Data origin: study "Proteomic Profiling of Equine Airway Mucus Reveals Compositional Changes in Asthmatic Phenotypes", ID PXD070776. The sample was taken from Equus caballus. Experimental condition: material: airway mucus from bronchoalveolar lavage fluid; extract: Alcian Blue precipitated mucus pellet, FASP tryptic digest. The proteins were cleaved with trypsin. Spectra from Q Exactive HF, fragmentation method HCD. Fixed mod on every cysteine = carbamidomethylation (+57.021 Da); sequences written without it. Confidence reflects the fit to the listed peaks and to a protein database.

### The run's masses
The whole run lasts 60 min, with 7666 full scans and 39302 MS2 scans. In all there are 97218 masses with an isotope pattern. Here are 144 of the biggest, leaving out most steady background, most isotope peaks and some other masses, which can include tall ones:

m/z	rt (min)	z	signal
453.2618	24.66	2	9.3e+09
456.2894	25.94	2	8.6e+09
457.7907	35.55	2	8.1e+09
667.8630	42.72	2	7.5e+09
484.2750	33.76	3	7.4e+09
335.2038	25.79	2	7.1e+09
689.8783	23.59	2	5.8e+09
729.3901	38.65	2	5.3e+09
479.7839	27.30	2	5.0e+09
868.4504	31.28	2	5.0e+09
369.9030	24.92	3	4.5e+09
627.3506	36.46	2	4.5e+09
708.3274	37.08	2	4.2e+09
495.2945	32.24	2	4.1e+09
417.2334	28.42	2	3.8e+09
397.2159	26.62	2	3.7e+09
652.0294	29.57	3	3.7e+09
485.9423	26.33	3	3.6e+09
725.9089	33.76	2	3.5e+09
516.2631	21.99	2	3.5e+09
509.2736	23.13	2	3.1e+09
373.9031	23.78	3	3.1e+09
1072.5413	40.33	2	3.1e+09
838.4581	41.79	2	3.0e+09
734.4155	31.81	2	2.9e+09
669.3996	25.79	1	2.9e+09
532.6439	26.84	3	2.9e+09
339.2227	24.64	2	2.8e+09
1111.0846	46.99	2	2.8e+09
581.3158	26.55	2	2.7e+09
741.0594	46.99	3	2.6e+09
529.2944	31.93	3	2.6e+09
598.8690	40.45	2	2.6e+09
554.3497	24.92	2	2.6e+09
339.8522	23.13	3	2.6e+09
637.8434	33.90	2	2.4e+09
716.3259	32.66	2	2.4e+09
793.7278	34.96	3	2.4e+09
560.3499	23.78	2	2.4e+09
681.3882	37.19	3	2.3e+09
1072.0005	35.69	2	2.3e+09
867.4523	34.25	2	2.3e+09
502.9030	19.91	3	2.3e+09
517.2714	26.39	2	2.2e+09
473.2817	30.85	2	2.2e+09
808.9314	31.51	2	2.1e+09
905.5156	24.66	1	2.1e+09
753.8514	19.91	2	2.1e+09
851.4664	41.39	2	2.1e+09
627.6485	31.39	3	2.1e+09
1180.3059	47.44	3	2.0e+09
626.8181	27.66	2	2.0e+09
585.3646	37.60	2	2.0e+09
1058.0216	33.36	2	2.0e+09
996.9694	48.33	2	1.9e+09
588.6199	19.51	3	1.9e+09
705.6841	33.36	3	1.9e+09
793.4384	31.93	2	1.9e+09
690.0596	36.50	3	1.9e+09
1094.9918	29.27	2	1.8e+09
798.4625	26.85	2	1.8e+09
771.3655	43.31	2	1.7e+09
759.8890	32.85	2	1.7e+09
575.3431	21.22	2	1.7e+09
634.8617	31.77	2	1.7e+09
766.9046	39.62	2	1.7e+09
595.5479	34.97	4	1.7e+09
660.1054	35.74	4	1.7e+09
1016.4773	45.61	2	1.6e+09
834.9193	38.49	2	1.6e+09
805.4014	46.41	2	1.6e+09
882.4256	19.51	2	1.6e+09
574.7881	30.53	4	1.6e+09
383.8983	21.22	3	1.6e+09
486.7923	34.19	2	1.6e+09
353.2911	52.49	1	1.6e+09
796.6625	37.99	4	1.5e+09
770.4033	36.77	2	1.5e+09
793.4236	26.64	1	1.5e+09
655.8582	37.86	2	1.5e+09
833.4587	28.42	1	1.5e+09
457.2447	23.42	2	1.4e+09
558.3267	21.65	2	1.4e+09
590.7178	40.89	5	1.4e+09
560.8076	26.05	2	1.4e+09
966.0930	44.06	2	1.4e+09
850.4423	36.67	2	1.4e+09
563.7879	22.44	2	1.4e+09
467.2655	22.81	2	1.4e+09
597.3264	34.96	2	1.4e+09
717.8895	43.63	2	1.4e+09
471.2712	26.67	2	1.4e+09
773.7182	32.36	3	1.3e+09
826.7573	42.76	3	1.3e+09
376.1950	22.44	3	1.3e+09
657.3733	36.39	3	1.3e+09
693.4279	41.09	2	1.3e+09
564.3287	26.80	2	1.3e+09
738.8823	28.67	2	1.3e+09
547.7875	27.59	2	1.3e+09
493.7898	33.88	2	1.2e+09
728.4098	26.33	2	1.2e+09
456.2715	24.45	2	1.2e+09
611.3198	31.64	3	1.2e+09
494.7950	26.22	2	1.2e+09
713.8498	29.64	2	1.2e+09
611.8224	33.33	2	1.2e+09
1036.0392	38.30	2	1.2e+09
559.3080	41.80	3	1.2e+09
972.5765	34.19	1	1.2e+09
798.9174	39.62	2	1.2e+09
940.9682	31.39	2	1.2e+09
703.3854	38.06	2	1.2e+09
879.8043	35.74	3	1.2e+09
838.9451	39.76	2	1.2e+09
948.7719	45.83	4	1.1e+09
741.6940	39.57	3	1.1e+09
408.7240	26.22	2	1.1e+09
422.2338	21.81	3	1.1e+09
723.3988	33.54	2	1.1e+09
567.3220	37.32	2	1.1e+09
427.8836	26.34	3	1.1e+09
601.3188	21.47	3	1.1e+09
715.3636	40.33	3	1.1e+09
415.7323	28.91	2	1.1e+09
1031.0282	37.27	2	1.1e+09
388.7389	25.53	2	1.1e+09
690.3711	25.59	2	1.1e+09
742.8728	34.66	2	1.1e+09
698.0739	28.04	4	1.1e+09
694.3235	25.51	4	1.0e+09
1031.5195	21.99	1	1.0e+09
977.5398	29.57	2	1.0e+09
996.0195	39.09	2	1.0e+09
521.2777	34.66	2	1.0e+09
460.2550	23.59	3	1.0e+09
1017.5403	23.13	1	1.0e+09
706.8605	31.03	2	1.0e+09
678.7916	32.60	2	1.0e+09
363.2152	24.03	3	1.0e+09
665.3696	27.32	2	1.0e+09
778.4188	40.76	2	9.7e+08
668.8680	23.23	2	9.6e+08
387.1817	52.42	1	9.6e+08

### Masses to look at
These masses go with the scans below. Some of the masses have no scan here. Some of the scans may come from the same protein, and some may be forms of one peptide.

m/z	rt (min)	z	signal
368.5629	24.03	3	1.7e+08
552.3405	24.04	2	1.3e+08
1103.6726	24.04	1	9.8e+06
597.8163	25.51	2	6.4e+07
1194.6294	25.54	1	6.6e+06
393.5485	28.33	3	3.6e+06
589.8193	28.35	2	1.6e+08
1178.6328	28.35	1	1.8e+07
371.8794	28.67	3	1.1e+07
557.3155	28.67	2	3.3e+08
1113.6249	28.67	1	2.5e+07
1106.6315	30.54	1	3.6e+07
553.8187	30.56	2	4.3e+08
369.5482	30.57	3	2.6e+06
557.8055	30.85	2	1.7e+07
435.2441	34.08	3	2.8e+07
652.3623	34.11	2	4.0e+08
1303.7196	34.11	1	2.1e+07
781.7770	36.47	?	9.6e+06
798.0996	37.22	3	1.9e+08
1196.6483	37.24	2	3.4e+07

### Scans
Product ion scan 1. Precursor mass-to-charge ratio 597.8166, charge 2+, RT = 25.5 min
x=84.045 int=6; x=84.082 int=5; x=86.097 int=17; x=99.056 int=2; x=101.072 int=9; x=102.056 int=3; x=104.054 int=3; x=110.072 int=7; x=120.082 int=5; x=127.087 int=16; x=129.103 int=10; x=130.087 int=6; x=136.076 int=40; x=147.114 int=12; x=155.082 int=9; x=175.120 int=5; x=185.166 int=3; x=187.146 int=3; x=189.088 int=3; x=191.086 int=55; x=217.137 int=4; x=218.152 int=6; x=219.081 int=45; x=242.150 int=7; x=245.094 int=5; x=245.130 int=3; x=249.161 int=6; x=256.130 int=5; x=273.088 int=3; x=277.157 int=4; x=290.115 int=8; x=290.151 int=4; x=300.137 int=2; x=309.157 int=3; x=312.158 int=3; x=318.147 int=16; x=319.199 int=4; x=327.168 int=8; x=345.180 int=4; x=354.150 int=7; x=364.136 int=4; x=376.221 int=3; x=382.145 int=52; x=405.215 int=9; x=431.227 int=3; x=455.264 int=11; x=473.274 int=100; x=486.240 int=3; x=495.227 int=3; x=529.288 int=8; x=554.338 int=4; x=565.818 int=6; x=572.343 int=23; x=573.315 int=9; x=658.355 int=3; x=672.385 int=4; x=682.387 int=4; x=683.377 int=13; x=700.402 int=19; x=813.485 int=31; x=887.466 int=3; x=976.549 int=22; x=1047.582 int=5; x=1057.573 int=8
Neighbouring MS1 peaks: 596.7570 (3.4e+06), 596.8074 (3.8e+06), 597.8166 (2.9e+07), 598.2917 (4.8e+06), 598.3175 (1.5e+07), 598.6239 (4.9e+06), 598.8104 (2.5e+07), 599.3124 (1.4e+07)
Peak identities: y1 +K at 147.11; y2 +A at 218.15; y3 +T at 319.20; y4 +G at 376.22; y5 +P at 473.27; y6 +V at 572.34; y7 +Q at 700.40; y8 +L at 813.49; y9 +Y at 976.55; y10 +A at 1047.58; b2 +M(ox)A at 219.08; b3 +Y at 382.15; b4 +L at 495.23; y1-18 at 129.10; y1-17 at 130.09; y5-18 at 455.26; y6-18 at 554.34; y7-18 at 682.39; y7-17 at 683.38; b2-64 at 155.08; b3-64 at 318.15; b3-18 at 364.14; b4-64 at 431.23; b6-64 at 658.36; a2 at 191.09; a3 at 354.15; prec-64(2+) at 565.82; internal LQ at 242.15; internal YL-28 at 249.16; internal PGT at 256.13; internal YL at 277.16; internal PGTA at 327.17; internal YLQ at 405.22; Imm-Q-17 at 84.05; Imm-K-17 at 84.08; Imm-L/I at 86.10; Imm-Q at 101.07; Imm-M at 104.05; Imm-Y at 136.08
Sequence: M(ox)AYLQVPGTAK [near certain]

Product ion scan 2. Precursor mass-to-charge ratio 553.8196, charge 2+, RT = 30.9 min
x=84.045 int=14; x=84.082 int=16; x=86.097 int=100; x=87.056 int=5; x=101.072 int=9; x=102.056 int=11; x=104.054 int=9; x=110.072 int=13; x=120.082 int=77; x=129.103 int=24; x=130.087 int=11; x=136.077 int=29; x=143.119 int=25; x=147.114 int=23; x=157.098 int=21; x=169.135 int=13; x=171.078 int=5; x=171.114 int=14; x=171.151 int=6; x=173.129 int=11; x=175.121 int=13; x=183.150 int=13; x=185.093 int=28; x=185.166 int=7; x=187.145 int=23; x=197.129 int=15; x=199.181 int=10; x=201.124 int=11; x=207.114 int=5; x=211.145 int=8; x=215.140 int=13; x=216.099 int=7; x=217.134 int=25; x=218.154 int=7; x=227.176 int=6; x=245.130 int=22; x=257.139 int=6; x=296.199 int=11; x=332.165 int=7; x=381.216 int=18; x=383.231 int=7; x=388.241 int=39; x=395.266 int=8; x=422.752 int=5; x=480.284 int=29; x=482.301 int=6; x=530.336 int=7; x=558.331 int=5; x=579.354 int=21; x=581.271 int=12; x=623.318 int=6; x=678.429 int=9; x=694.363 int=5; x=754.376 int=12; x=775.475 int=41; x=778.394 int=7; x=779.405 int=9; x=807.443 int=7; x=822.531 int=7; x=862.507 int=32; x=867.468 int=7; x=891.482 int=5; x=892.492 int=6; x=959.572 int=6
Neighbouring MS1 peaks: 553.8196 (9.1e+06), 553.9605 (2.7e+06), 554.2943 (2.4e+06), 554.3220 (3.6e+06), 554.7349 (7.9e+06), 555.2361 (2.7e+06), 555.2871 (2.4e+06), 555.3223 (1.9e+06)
Peak identities: y1 +K at 147.11; y2 +A at 218.15; y3 +Y at 381.22; y4 +V at 480.28; y5 +V at 579.35; y6 +V at 678.43; y7 +P at 775.48; y7(2+) at 388.24; y8 +S at 862.51; y9 +P at 959.57; b2 +FP at 245.13; b3 +S at 332.17; y1-18 at 129.10; y1-17 at 130.09; y2-17 at 201.12; y8-18(2+) at 422.75; a2 at 217.13; internal PS-28 at 157.10; internal PV-28 at 169.14; internal PS at 185.09; internal PV at 197.13; internal PVV at 296.20; internal SPVV at 383.23; internal PVVV at 395.27; internal PVVVY at 558.33; Imm-K-17 at 84.08; Imm-F at 120.08; Imm-Y at 136.08
Sequence: FPSPVVVYAK [near certain]

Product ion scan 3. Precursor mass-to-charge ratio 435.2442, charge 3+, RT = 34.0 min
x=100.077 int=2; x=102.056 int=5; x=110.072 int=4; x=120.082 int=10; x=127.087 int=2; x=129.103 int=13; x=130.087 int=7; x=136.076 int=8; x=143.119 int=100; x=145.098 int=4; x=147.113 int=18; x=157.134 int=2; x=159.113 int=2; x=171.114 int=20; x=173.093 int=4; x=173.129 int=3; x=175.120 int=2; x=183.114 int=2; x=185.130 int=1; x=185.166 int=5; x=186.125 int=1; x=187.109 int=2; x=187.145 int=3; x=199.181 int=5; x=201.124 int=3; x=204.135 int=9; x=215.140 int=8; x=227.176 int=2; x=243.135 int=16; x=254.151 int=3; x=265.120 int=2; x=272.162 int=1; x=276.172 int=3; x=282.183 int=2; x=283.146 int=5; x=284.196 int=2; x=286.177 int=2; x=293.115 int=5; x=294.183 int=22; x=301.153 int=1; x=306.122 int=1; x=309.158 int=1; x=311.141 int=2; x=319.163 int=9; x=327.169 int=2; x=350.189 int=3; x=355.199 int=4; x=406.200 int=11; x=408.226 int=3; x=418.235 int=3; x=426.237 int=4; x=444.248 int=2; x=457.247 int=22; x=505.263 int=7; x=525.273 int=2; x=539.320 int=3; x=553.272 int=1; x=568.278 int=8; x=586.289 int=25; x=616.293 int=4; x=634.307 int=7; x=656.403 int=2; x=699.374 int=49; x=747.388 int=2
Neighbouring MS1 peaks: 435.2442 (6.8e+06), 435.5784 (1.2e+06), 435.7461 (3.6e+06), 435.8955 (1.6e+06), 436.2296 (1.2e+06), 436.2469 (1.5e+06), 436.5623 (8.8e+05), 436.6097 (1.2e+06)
Peak identities: y1 +K at 147.11; y2 +G at 204.14; y3 +D at 319.16; y4 +V at 418.24; y5 +S at 505.26; y6 +E at 634.31; y7 +I at 747.39; b2 +AT at 173.09; b3 +V at 272.16; b5 +TA at 444.25; y1-18 at 129.10; y1-17 at 130.09; y2-18 at 186.13; y2-17 at 187.11; y3-18 at 301.15; y6-18 at 616.29; b3-18 at 254.15; b4-18 at 355.20; b5-18 at 426.24; b6-18 at 539.32; a2 at 145.10; internal TAL at 286.18; Imm-E at 102.06
Sequence: ATVTALIESVDGK [near certain]

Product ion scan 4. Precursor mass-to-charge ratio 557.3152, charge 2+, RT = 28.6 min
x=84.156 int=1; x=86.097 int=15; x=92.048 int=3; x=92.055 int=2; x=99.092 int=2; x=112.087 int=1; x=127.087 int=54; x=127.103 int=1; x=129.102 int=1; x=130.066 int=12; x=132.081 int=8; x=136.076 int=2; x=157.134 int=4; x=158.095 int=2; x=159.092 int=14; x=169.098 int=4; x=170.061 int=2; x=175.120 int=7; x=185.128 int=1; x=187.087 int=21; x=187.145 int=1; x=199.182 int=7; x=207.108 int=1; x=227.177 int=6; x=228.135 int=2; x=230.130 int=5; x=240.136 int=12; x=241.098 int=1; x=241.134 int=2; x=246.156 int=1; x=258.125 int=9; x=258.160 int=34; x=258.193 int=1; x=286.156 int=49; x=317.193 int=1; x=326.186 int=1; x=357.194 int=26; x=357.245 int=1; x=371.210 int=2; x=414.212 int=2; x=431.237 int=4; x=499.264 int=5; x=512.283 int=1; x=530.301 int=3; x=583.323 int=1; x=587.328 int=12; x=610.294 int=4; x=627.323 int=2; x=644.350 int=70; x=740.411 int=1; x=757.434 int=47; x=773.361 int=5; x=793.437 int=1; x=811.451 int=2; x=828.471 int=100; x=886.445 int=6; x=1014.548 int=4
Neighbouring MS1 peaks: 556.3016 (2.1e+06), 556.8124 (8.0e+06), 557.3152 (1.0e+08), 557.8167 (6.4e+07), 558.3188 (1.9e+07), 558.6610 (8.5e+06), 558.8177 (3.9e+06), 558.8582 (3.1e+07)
Peak identities: y1 +R at 175.12; y2 +A at 246.16; y3 +A at 317.19; y4 +N at 431.24; y5 +V at 530.30; y6 +G at 587.33; y7 +G at 644.35; y8 +L at 757.43; y9 +A at 828.47; y10 +W at 1014.55; b2 +VW at 286.16; b3 +A at 357.19; y1-17 at 158.10; y4-17 at 414.21; y7-17 at 627.32; y8-17 at 740.41; y9-17 at 811.45; y10-17(2+) at 499.26; a2 at 258.16; internal AL-28 at 157.13; internal AL at 185.13; internal LGG at 228.14; internal WA-28 at 230.13; internal WA at 258.13; internal WAL at 371.21; Imm-L/I at 86.10; Imm-R-17 at 112.09; Imm-W at 159.09
Sequence: VWALGGVNAAR [near certain]

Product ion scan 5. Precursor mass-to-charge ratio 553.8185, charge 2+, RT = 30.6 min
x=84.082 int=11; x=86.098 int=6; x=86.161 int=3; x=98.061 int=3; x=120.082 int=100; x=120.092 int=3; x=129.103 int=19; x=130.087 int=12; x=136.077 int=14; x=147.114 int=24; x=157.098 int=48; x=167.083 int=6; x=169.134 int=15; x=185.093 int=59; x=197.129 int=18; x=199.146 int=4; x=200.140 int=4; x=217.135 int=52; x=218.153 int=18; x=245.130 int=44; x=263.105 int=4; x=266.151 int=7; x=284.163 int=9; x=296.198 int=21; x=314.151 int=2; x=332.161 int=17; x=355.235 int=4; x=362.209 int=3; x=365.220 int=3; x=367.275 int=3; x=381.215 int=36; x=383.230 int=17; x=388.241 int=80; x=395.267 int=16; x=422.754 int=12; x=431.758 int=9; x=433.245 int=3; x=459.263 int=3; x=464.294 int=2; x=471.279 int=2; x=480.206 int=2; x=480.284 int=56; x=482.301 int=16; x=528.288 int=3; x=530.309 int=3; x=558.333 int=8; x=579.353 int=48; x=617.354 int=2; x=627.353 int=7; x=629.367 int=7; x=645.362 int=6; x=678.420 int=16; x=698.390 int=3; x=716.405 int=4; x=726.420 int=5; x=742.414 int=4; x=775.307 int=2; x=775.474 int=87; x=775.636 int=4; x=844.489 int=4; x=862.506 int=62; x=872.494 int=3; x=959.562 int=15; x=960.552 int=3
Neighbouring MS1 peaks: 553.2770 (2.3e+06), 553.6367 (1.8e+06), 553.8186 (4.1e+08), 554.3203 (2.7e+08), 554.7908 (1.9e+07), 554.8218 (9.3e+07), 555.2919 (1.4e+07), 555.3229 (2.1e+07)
The same precursor as scan 2 and at about the same time. Shared peaks include that scan's y3, y4, y5, y6, y7, y7(2+), y8 and y9.
Peak identities: y1 +K at 147.11; y2 +A at 218.15; y3 +Y at 381.22; y4 +V at 480.28; y5 +V at 579.35; y6 +V at 678.42; y7 +P at 775.47; y7(2+) at 388.24; y8 +S at 862.51; y8(2+) at 431.76; y9 +P at 959.56; b2 +FP at 245.13; b3 +S at 332.16; b5 +PV at 528.29; b6 +V at 627.35; b7 +V at 726.42; y1-18 at 129.10; y1-17 at 130.09; y2-18 at 200.14; y8-18 at 844.49; y8-18(2+) at 422.75; y9-18(2+) at 471.28; b3-18 at 314.15; a2 at 217.14; internal PS-28 at 157.10; internal PS-18 at 167.08; internal PV-28 at 169.13; internal PS at 185.09; internal PV at 197.13; internal VV at 199.15; internal SPV-18 at 266.15; internal SPV at 284.16; internal PVV at 296.20; internal VVY at 362.21; internal SPVV at 383.23; internal PVVV at 395.27; internal VVYA at 433.25; internal PVVVY at 558.33; internal PVVVYA at 629.37; Imm-K-17 at 84.08; Imm-F at 120.08; Imm-Y at 136.08
Sequence: FPSPVVVYAK [near certain]

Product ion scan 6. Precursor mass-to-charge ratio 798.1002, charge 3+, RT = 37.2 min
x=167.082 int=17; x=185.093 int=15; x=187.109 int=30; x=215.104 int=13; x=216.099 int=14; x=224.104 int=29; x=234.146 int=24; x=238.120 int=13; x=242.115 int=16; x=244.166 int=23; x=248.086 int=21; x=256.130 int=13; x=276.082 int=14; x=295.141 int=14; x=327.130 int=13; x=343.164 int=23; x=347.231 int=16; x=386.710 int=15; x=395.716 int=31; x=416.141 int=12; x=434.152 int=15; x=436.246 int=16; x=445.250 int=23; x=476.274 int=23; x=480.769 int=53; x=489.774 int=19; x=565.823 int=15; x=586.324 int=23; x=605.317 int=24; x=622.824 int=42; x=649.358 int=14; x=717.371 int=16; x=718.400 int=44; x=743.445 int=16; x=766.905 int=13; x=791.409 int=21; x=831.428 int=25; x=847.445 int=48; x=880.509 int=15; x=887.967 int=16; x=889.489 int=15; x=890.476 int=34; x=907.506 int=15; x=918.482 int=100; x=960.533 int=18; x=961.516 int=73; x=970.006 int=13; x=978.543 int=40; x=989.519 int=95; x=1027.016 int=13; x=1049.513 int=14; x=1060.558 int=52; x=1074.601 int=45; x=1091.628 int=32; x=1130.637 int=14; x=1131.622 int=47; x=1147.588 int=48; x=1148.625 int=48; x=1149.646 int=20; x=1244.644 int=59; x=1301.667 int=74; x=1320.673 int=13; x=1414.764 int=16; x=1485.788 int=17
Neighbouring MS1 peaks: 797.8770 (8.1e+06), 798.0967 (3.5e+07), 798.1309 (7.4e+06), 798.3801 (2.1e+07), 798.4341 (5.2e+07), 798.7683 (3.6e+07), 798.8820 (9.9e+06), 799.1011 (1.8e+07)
Peak identities: y2 +SK at 234.15; y3 +L at 347.23; y4 +E at 476.27; y5 +E at 605.32; y6 +L at 718.40; y7 +E at 847.45; y8 +A at 918.48; y9 +A at 989.52; y10 +A at 1060.56; y11 +S at 1147.59; y12 +P at 1244.64; y12(2+) at 622.82; y13 +G at 1301.67; y15 +AL at 1485.79; b2 +QS at 216.10; b9 at 907.51; b10 +A at 978.54; b10(2+) at 489.77; b11 +L at 1091.63; b4-17 at 327.13; b8-17 at 791.41; b8-18(2+) at 395.72; b9-18 at 889.49; b9-17 at 890.48; b9-18(2+) at 445.25; b10-18 at 960.53; b10-17 at 961.52; b10-18(2+) at 480.77; b11-17 at 1074.60; b12-18 at 1130.64; b12-17 at 1131.62; b12-18(2+) at 565.82; internal PS-18 at 167.08; internal PS at 185.09; internal GPS-18 at 224.10; internal PSA-18 at 238.12; internal GPS at 242.12; internal PSA at 256.13; internal AAAE at 343.16
Sequence: QSGAIIHTVALGPSAAAELEELSK [near certain]

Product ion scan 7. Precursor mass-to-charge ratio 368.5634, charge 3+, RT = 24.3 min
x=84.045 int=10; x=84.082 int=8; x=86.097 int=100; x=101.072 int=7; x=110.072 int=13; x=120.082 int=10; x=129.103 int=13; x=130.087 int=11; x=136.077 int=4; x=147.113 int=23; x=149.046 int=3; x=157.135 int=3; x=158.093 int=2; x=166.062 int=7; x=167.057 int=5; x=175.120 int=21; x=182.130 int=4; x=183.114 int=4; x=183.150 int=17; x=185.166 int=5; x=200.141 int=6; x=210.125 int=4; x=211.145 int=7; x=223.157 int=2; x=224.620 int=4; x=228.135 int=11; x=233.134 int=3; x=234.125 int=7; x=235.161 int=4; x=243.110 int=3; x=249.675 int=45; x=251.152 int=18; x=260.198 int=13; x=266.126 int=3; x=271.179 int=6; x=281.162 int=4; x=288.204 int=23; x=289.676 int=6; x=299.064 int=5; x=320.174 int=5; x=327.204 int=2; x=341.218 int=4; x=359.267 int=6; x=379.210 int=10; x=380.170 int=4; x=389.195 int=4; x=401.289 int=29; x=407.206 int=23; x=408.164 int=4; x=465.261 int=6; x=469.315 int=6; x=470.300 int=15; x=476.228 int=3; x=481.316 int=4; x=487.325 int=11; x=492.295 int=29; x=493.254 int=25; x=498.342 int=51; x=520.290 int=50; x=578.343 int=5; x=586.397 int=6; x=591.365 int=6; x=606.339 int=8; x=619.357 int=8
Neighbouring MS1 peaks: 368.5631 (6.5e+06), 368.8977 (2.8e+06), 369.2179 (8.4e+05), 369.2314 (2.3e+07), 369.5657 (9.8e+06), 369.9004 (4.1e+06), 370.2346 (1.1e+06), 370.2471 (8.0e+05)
Peak identities: y1 +R at 175.12; y2 +L at 288.20; y3 +I at 401.29; y4 +P at 498.34; y4(2+) at 249.68; b2 +IH at 251.15; b3 +Q at 379.21; b5 +GG at 493.25; b6 +L at 606.34; y1-17 at 158.09; y2-17 at 271.18; y4-17 at 481.32; b5-17 at 476.23; a2 at 223.16; a5 at 465.26; a6 at 578.34; internal LP-28 at 183.15; internal LP at 211.15; internal GGL at 228.14; internal QGG at 243.11; internal HQ at 266.13; internal HQGG at 380.17; Imm-Q-17 at 84.05; Imm-L/I at 86.10; Imm-Q at 101.07; Imm-H at 110.07
Sequence: IHQGGLPILR [near certain]

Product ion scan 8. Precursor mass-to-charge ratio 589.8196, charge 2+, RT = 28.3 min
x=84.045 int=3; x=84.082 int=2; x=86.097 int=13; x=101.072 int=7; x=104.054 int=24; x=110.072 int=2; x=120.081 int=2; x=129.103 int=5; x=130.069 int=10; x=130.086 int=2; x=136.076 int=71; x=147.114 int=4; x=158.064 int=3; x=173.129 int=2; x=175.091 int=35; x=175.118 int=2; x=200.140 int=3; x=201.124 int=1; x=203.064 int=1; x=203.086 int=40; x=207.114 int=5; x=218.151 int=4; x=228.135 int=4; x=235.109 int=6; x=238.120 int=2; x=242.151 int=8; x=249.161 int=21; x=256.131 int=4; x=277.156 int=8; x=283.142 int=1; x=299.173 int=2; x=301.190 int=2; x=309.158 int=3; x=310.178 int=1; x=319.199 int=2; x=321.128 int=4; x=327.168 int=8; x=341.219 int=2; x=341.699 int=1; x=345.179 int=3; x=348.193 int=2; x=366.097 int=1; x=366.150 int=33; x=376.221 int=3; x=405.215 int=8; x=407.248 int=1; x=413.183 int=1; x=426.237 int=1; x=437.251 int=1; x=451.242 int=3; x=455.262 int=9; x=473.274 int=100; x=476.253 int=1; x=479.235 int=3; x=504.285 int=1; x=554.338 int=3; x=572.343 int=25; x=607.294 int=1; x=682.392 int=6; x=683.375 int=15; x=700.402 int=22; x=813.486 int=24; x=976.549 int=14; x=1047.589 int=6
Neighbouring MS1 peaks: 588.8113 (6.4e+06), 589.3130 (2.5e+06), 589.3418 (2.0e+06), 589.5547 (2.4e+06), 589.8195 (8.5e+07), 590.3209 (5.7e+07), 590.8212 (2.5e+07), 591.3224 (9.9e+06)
Against scan 1, the neutral mass is about 15.99 Da lighter. Recurring here: that scan's y3, y4, y5, y6, y7, y8, y9 and y10. Shifted by that mass: scan 1's b2 to 203.09, b3 to 366.15, b4 to 479.24.
Peak identities: y1 +K at 147.11; y2 +A at 218.15; y3 +T at 319.20; y4 +G at 376.22; y5 +P at 473.27; y6 +V at 572.34; y7 +Q at 700.40; y8 +L at 813.49; y8(2+) at 407.25; y9 +Y at 976.55; y10 +A at 1047.59; b2 +MA at 203.09; b3 +Y at 366.15; b4 +L at 479.24; b5 +Q at 607.29; y1-18 at 129.10; y1-17 at 130.09; y2-18 at 200.14; y2-17 at 201.12; y3-18 at 301.19; y5-18 at 455.26; y5-18(2+) at 228.14; y6-18 at 554.34; y7-18 at 682.39; y7-17 at 683.38; y7-18(2+) at 341.70; a2 at 175.09; a4 at 451.24; internal AY-28 at 207.11; internal AY at 235.11; internal PGT-18 at 238.12; internal LQ at 242.15; internal YL-28 at 249.16; internal PGT at 256.13; internal YL at 277.16; internal PGTA at 327.17; internal LQV at 341.22; internal AYL at 348.19; internal YLQ at 405.22; internal AYLQ at 476.25; internal YLQV at 504.29; Imm-Q-17 at 84.05; Imm-K-17 at 84.08; Imm-L/I at 86.10; Imm-Q at 101.07; Imm-M at 104.05; Imm-Y at 136.08
Sequence: MAYLQVPGTAK [near certain]

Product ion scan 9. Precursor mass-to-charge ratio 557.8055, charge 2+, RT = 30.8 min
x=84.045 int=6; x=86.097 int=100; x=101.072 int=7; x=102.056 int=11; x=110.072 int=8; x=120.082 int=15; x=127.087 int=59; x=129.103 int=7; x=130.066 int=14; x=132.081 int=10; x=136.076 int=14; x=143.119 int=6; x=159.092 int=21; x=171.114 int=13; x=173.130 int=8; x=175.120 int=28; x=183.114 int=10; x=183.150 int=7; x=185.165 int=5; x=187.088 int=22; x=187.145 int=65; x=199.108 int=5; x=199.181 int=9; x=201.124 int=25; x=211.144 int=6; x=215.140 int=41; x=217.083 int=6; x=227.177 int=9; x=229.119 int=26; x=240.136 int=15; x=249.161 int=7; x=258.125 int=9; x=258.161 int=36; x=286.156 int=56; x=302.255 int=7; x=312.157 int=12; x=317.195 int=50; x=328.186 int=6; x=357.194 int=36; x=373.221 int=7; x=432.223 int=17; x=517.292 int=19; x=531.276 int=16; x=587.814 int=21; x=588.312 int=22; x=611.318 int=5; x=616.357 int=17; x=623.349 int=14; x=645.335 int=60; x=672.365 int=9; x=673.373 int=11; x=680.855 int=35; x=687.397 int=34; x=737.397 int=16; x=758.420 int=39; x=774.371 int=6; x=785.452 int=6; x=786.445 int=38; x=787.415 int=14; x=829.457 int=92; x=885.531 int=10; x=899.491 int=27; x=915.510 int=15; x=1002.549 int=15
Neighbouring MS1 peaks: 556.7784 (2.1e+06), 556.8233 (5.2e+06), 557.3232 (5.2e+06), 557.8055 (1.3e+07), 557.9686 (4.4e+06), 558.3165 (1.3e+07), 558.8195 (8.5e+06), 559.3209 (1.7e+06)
Relative to scan 4, the neutral mass is about 0.98 Da heavier. Shared peaks include that scan's b2, b3, y1 and y3. Shifted by that mass: scan 4's y4 to 432.22, y6 to 588.31, y7 to 645.34, y8 to 758.42, y9 to 829.46.
Peak identities: y1 +R at 175.12; y3 +AA at 317.20; y4 +N(deam) at 432.22; y6 +GV at 588.31; y7 +G at 645.34; y8 +L at 758.42; y9 +A at 829.46; b2 +VW at 286.16; b3 +A at 357.19; a2 at 258.16; internal LG-28 at 143.12; internal LG at 171.11; internal WA at 258.13; Imm-L/I at 86.10; Imm-W at 159.09
Sequence: VWALGGVN(deam)AAR [near certain]

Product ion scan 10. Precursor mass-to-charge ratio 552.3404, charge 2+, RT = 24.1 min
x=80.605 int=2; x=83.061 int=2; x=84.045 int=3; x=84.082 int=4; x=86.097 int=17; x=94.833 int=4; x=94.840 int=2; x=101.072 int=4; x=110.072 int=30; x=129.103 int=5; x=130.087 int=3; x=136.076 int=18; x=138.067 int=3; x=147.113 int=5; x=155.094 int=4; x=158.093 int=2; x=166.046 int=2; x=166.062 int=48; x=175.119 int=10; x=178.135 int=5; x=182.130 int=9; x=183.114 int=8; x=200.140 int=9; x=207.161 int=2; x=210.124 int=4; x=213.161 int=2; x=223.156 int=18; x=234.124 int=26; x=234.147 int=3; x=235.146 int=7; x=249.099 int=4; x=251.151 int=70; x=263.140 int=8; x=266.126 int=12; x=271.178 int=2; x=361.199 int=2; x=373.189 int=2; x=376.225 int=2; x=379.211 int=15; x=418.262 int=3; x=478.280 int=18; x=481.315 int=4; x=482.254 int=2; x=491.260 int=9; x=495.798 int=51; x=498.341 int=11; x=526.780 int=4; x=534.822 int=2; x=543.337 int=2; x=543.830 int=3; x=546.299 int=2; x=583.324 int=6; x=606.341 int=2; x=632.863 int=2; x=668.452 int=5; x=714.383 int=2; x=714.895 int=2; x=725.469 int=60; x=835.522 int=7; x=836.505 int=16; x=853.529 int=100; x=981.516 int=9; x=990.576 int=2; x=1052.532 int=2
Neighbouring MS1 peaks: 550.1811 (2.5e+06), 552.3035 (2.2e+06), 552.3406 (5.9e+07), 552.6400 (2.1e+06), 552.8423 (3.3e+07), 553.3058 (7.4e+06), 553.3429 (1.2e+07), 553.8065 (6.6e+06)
Same neutral mass as scan 7, in a different charge state and at about the same time. Recurring here: that scan's b2, b3, b6, y1 and y4.
Peak identities: y1 +R at 175.12; y4 +PIL at 498.34; y6 +GL at 668.45; y7 +G at 725.47; y8 +Q at 853.53; y9(2+) +H at 495.80; b2 +IH at 251.15; b3 +Q at 379.21; b6 +GGL at 606.34; y1-17 at 158.09; y2-17 at 271.18; y4-17 at 481.32; y8-17 at 836.51; b3-18 at 361.20; a2 at 223.16; prec-18(2+) at 543.34; prec-17(2+) at 543.83; internal HQ at 266.13; Imm-Q-17 at 84.05; Imm-L/I at 86.10; Imm-Q at 101.07; Imm-H at 110.07
Sequence: IHQGGLPILR [near certain]

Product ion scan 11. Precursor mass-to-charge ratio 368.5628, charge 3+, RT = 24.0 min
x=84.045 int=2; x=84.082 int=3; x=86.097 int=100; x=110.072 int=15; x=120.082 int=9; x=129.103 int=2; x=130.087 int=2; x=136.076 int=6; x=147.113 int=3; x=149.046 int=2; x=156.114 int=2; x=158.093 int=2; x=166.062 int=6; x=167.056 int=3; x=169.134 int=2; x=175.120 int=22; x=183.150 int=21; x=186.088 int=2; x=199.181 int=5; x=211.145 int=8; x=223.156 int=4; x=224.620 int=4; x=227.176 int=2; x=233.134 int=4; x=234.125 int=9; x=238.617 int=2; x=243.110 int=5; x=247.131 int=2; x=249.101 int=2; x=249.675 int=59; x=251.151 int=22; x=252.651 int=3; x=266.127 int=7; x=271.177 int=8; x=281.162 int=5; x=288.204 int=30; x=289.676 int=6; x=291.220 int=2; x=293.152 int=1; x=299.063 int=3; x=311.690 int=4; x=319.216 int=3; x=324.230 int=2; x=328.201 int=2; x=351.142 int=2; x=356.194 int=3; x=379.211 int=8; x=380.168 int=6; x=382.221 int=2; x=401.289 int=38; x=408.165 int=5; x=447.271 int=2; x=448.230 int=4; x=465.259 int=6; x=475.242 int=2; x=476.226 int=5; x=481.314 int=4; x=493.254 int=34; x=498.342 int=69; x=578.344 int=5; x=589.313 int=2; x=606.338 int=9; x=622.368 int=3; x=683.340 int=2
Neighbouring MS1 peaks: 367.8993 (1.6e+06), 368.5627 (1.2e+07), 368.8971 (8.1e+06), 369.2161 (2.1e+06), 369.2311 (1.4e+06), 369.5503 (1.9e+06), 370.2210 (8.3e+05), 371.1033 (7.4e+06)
Same neutral mass as scan 10, in a different charge state and at about the same time. The peaks in common include scan 10's b2, b3, b6, y1 and y4.
Peak identities: y1 +R at 175.12; y2 +L at 288.20; y3 +I at 401.29; y4 +P at 498.34; y4(2+) at 249.68; b2 +IH at 251.15; b3 +Q at 379.21; b5 +GG at 493.25; b5(2+) at 247.13; b6 +L at 606.34; y1-17 at 158.09; y2-17 at 271.18; y4-17 at 481.31; b5-18 at 475.24; b5-17 at 476.23; b5-17(2+) at 238.62; b6-17 at 589.31; a2 at 223.16; a5 at 465.26; a6 at 578.34; internal LP-28 at 183.15; internal QG at 186.09; internal IL-28 at 199.18; internal LP at 211.15; internal IL at 227.18; internal QGG at 243.11; internal HQ at 266.13; internal LPI at 324.23; internal QGGL at 356.19; internal HQGG at 380.17; Imm-Q-17 at 84.05; Imm-L/I at 86.10; Imm-H at 110.07
Sequence: IHQGGLPILR [near certain]

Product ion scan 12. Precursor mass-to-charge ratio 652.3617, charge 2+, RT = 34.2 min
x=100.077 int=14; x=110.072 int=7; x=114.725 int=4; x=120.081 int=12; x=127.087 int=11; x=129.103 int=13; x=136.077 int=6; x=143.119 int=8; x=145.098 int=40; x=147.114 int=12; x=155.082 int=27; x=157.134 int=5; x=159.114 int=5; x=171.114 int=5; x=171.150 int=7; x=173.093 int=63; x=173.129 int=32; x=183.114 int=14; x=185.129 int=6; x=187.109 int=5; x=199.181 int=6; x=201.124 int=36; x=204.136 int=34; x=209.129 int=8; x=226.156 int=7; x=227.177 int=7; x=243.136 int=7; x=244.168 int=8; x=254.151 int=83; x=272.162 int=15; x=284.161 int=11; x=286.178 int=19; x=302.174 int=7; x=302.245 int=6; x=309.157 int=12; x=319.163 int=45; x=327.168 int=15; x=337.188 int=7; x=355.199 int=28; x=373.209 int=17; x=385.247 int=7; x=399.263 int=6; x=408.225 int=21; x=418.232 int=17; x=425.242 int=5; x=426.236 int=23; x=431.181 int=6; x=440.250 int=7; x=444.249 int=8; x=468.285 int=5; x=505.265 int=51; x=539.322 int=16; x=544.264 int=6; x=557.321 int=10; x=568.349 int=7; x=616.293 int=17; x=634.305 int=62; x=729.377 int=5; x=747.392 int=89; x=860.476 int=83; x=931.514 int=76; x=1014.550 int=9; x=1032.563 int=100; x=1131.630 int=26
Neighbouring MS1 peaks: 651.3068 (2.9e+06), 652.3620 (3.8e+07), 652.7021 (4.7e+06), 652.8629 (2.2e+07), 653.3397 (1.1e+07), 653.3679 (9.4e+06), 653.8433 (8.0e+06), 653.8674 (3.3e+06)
The same neutral mass as scan 3, in a different charge state and at about the same time. The peaks in common include scan 3's b5, y1, y2, y3, y4, y5, y6 and y7.
Peak identities: y1 +K at 147.11; y2 +G at 204.14; y3 +D at 319.16; y4 +V at 418.23; y5 +S at 505.27; y6 +E at 634.31; y7 +I at 747.39; y8 +L at 860.48; y9 +A at 931.51; y10 +T at 1032.56; y11 +V at 1131.63; b2 +AT at 173.09; b3 +V at 272.16; b4 +T at 373.21; b5 +A at 444.25; y1-18 at 129.10; y2-17 at 187.11; y6-18 at 616.29; y7-18 at 729.38; y10-18 at 1014.55; b2-18 at 155.08; b3-18 at 254.15; b4-18 at 355.20; b5-18 at 426.24; b6-18 at 539.32; a2 at 145.10; a3 at 244.17; internal AL-28 at 157.13; internal TV-28 at 173.13; internal TV-18 at 183.11; internal AL at 185.13; internal LI-28 at 199.18; internal TV at 201.12; internal LI at 227.18; internal IE at 243.14; internal TVT-18 at 284.16; internal TAL at 286.18; internal TVT at 302.17; internal VTAL at 385.25; internal TALI at 399.26; internal ESVD at 431.18
Sequence: ATVTALIESVDGK [near certain]

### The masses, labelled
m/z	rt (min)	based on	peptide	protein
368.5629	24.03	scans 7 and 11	IHQGGLPILR	CLCA1
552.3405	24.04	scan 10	IHQGGLPILR	CLCA1
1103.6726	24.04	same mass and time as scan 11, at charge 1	IHQGGLPILR	CLCA1
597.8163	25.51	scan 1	M(ox)AYLQVPGTAK	CLCA1
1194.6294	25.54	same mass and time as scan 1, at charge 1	M(ox)AYLQVPGTAK	CLCA1
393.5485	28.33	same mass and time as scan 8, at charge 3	MAYLQVPGTAK	CLCA1
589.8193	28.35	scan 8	MAYLQVPGTAK	CLCA1
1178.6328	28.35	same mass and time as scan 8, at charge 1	MAYLQVPGTAK	CLCA1
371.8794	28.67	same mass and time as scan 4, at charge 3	VWALGGVNAAR	CLCA1
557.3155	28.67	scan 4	VWALGGVNAAR	CLCA1
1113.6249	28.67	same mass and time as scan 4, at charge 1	VWALGGVNAAR	CLCA1
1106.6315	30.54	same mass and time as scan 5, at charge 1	FPSPVVVYAK	CLCA1
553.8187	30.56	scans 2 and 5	FPSPVVVYAK	CLCA1
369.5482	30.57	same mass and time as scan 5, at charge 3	FPSPVVVYAK	CLCA1
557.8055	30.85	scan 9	VWALGGVN(deam)AAR	CLCA1
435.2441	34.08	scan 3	ATVTALIESVDGK	CLCA1
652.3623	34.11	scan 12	ATVTALIESVDGK	CLCA1
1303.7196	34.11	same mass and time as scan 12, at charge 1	ATVTALIESVDGK	CLCA1
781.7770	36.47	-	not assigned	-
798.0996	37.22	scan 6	QSGAIIHTVALGPSAAAELEELSK	CLCA1
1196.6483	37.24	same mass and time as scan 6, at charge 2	QSGAIIHTVALGPSAAAELEELSK	CLCA1

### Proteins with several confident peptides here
- Scans 1, 2, 3, 4, 5, 6, 7, 8, 9, 10, 11 and 12: 6 peptides of Calcium-activated chloride channel regulator 1 (CLCA1, Q2TU62). These scans cover residues 427-450, 550-560, 604-636 and 675-685 of its 913 residues.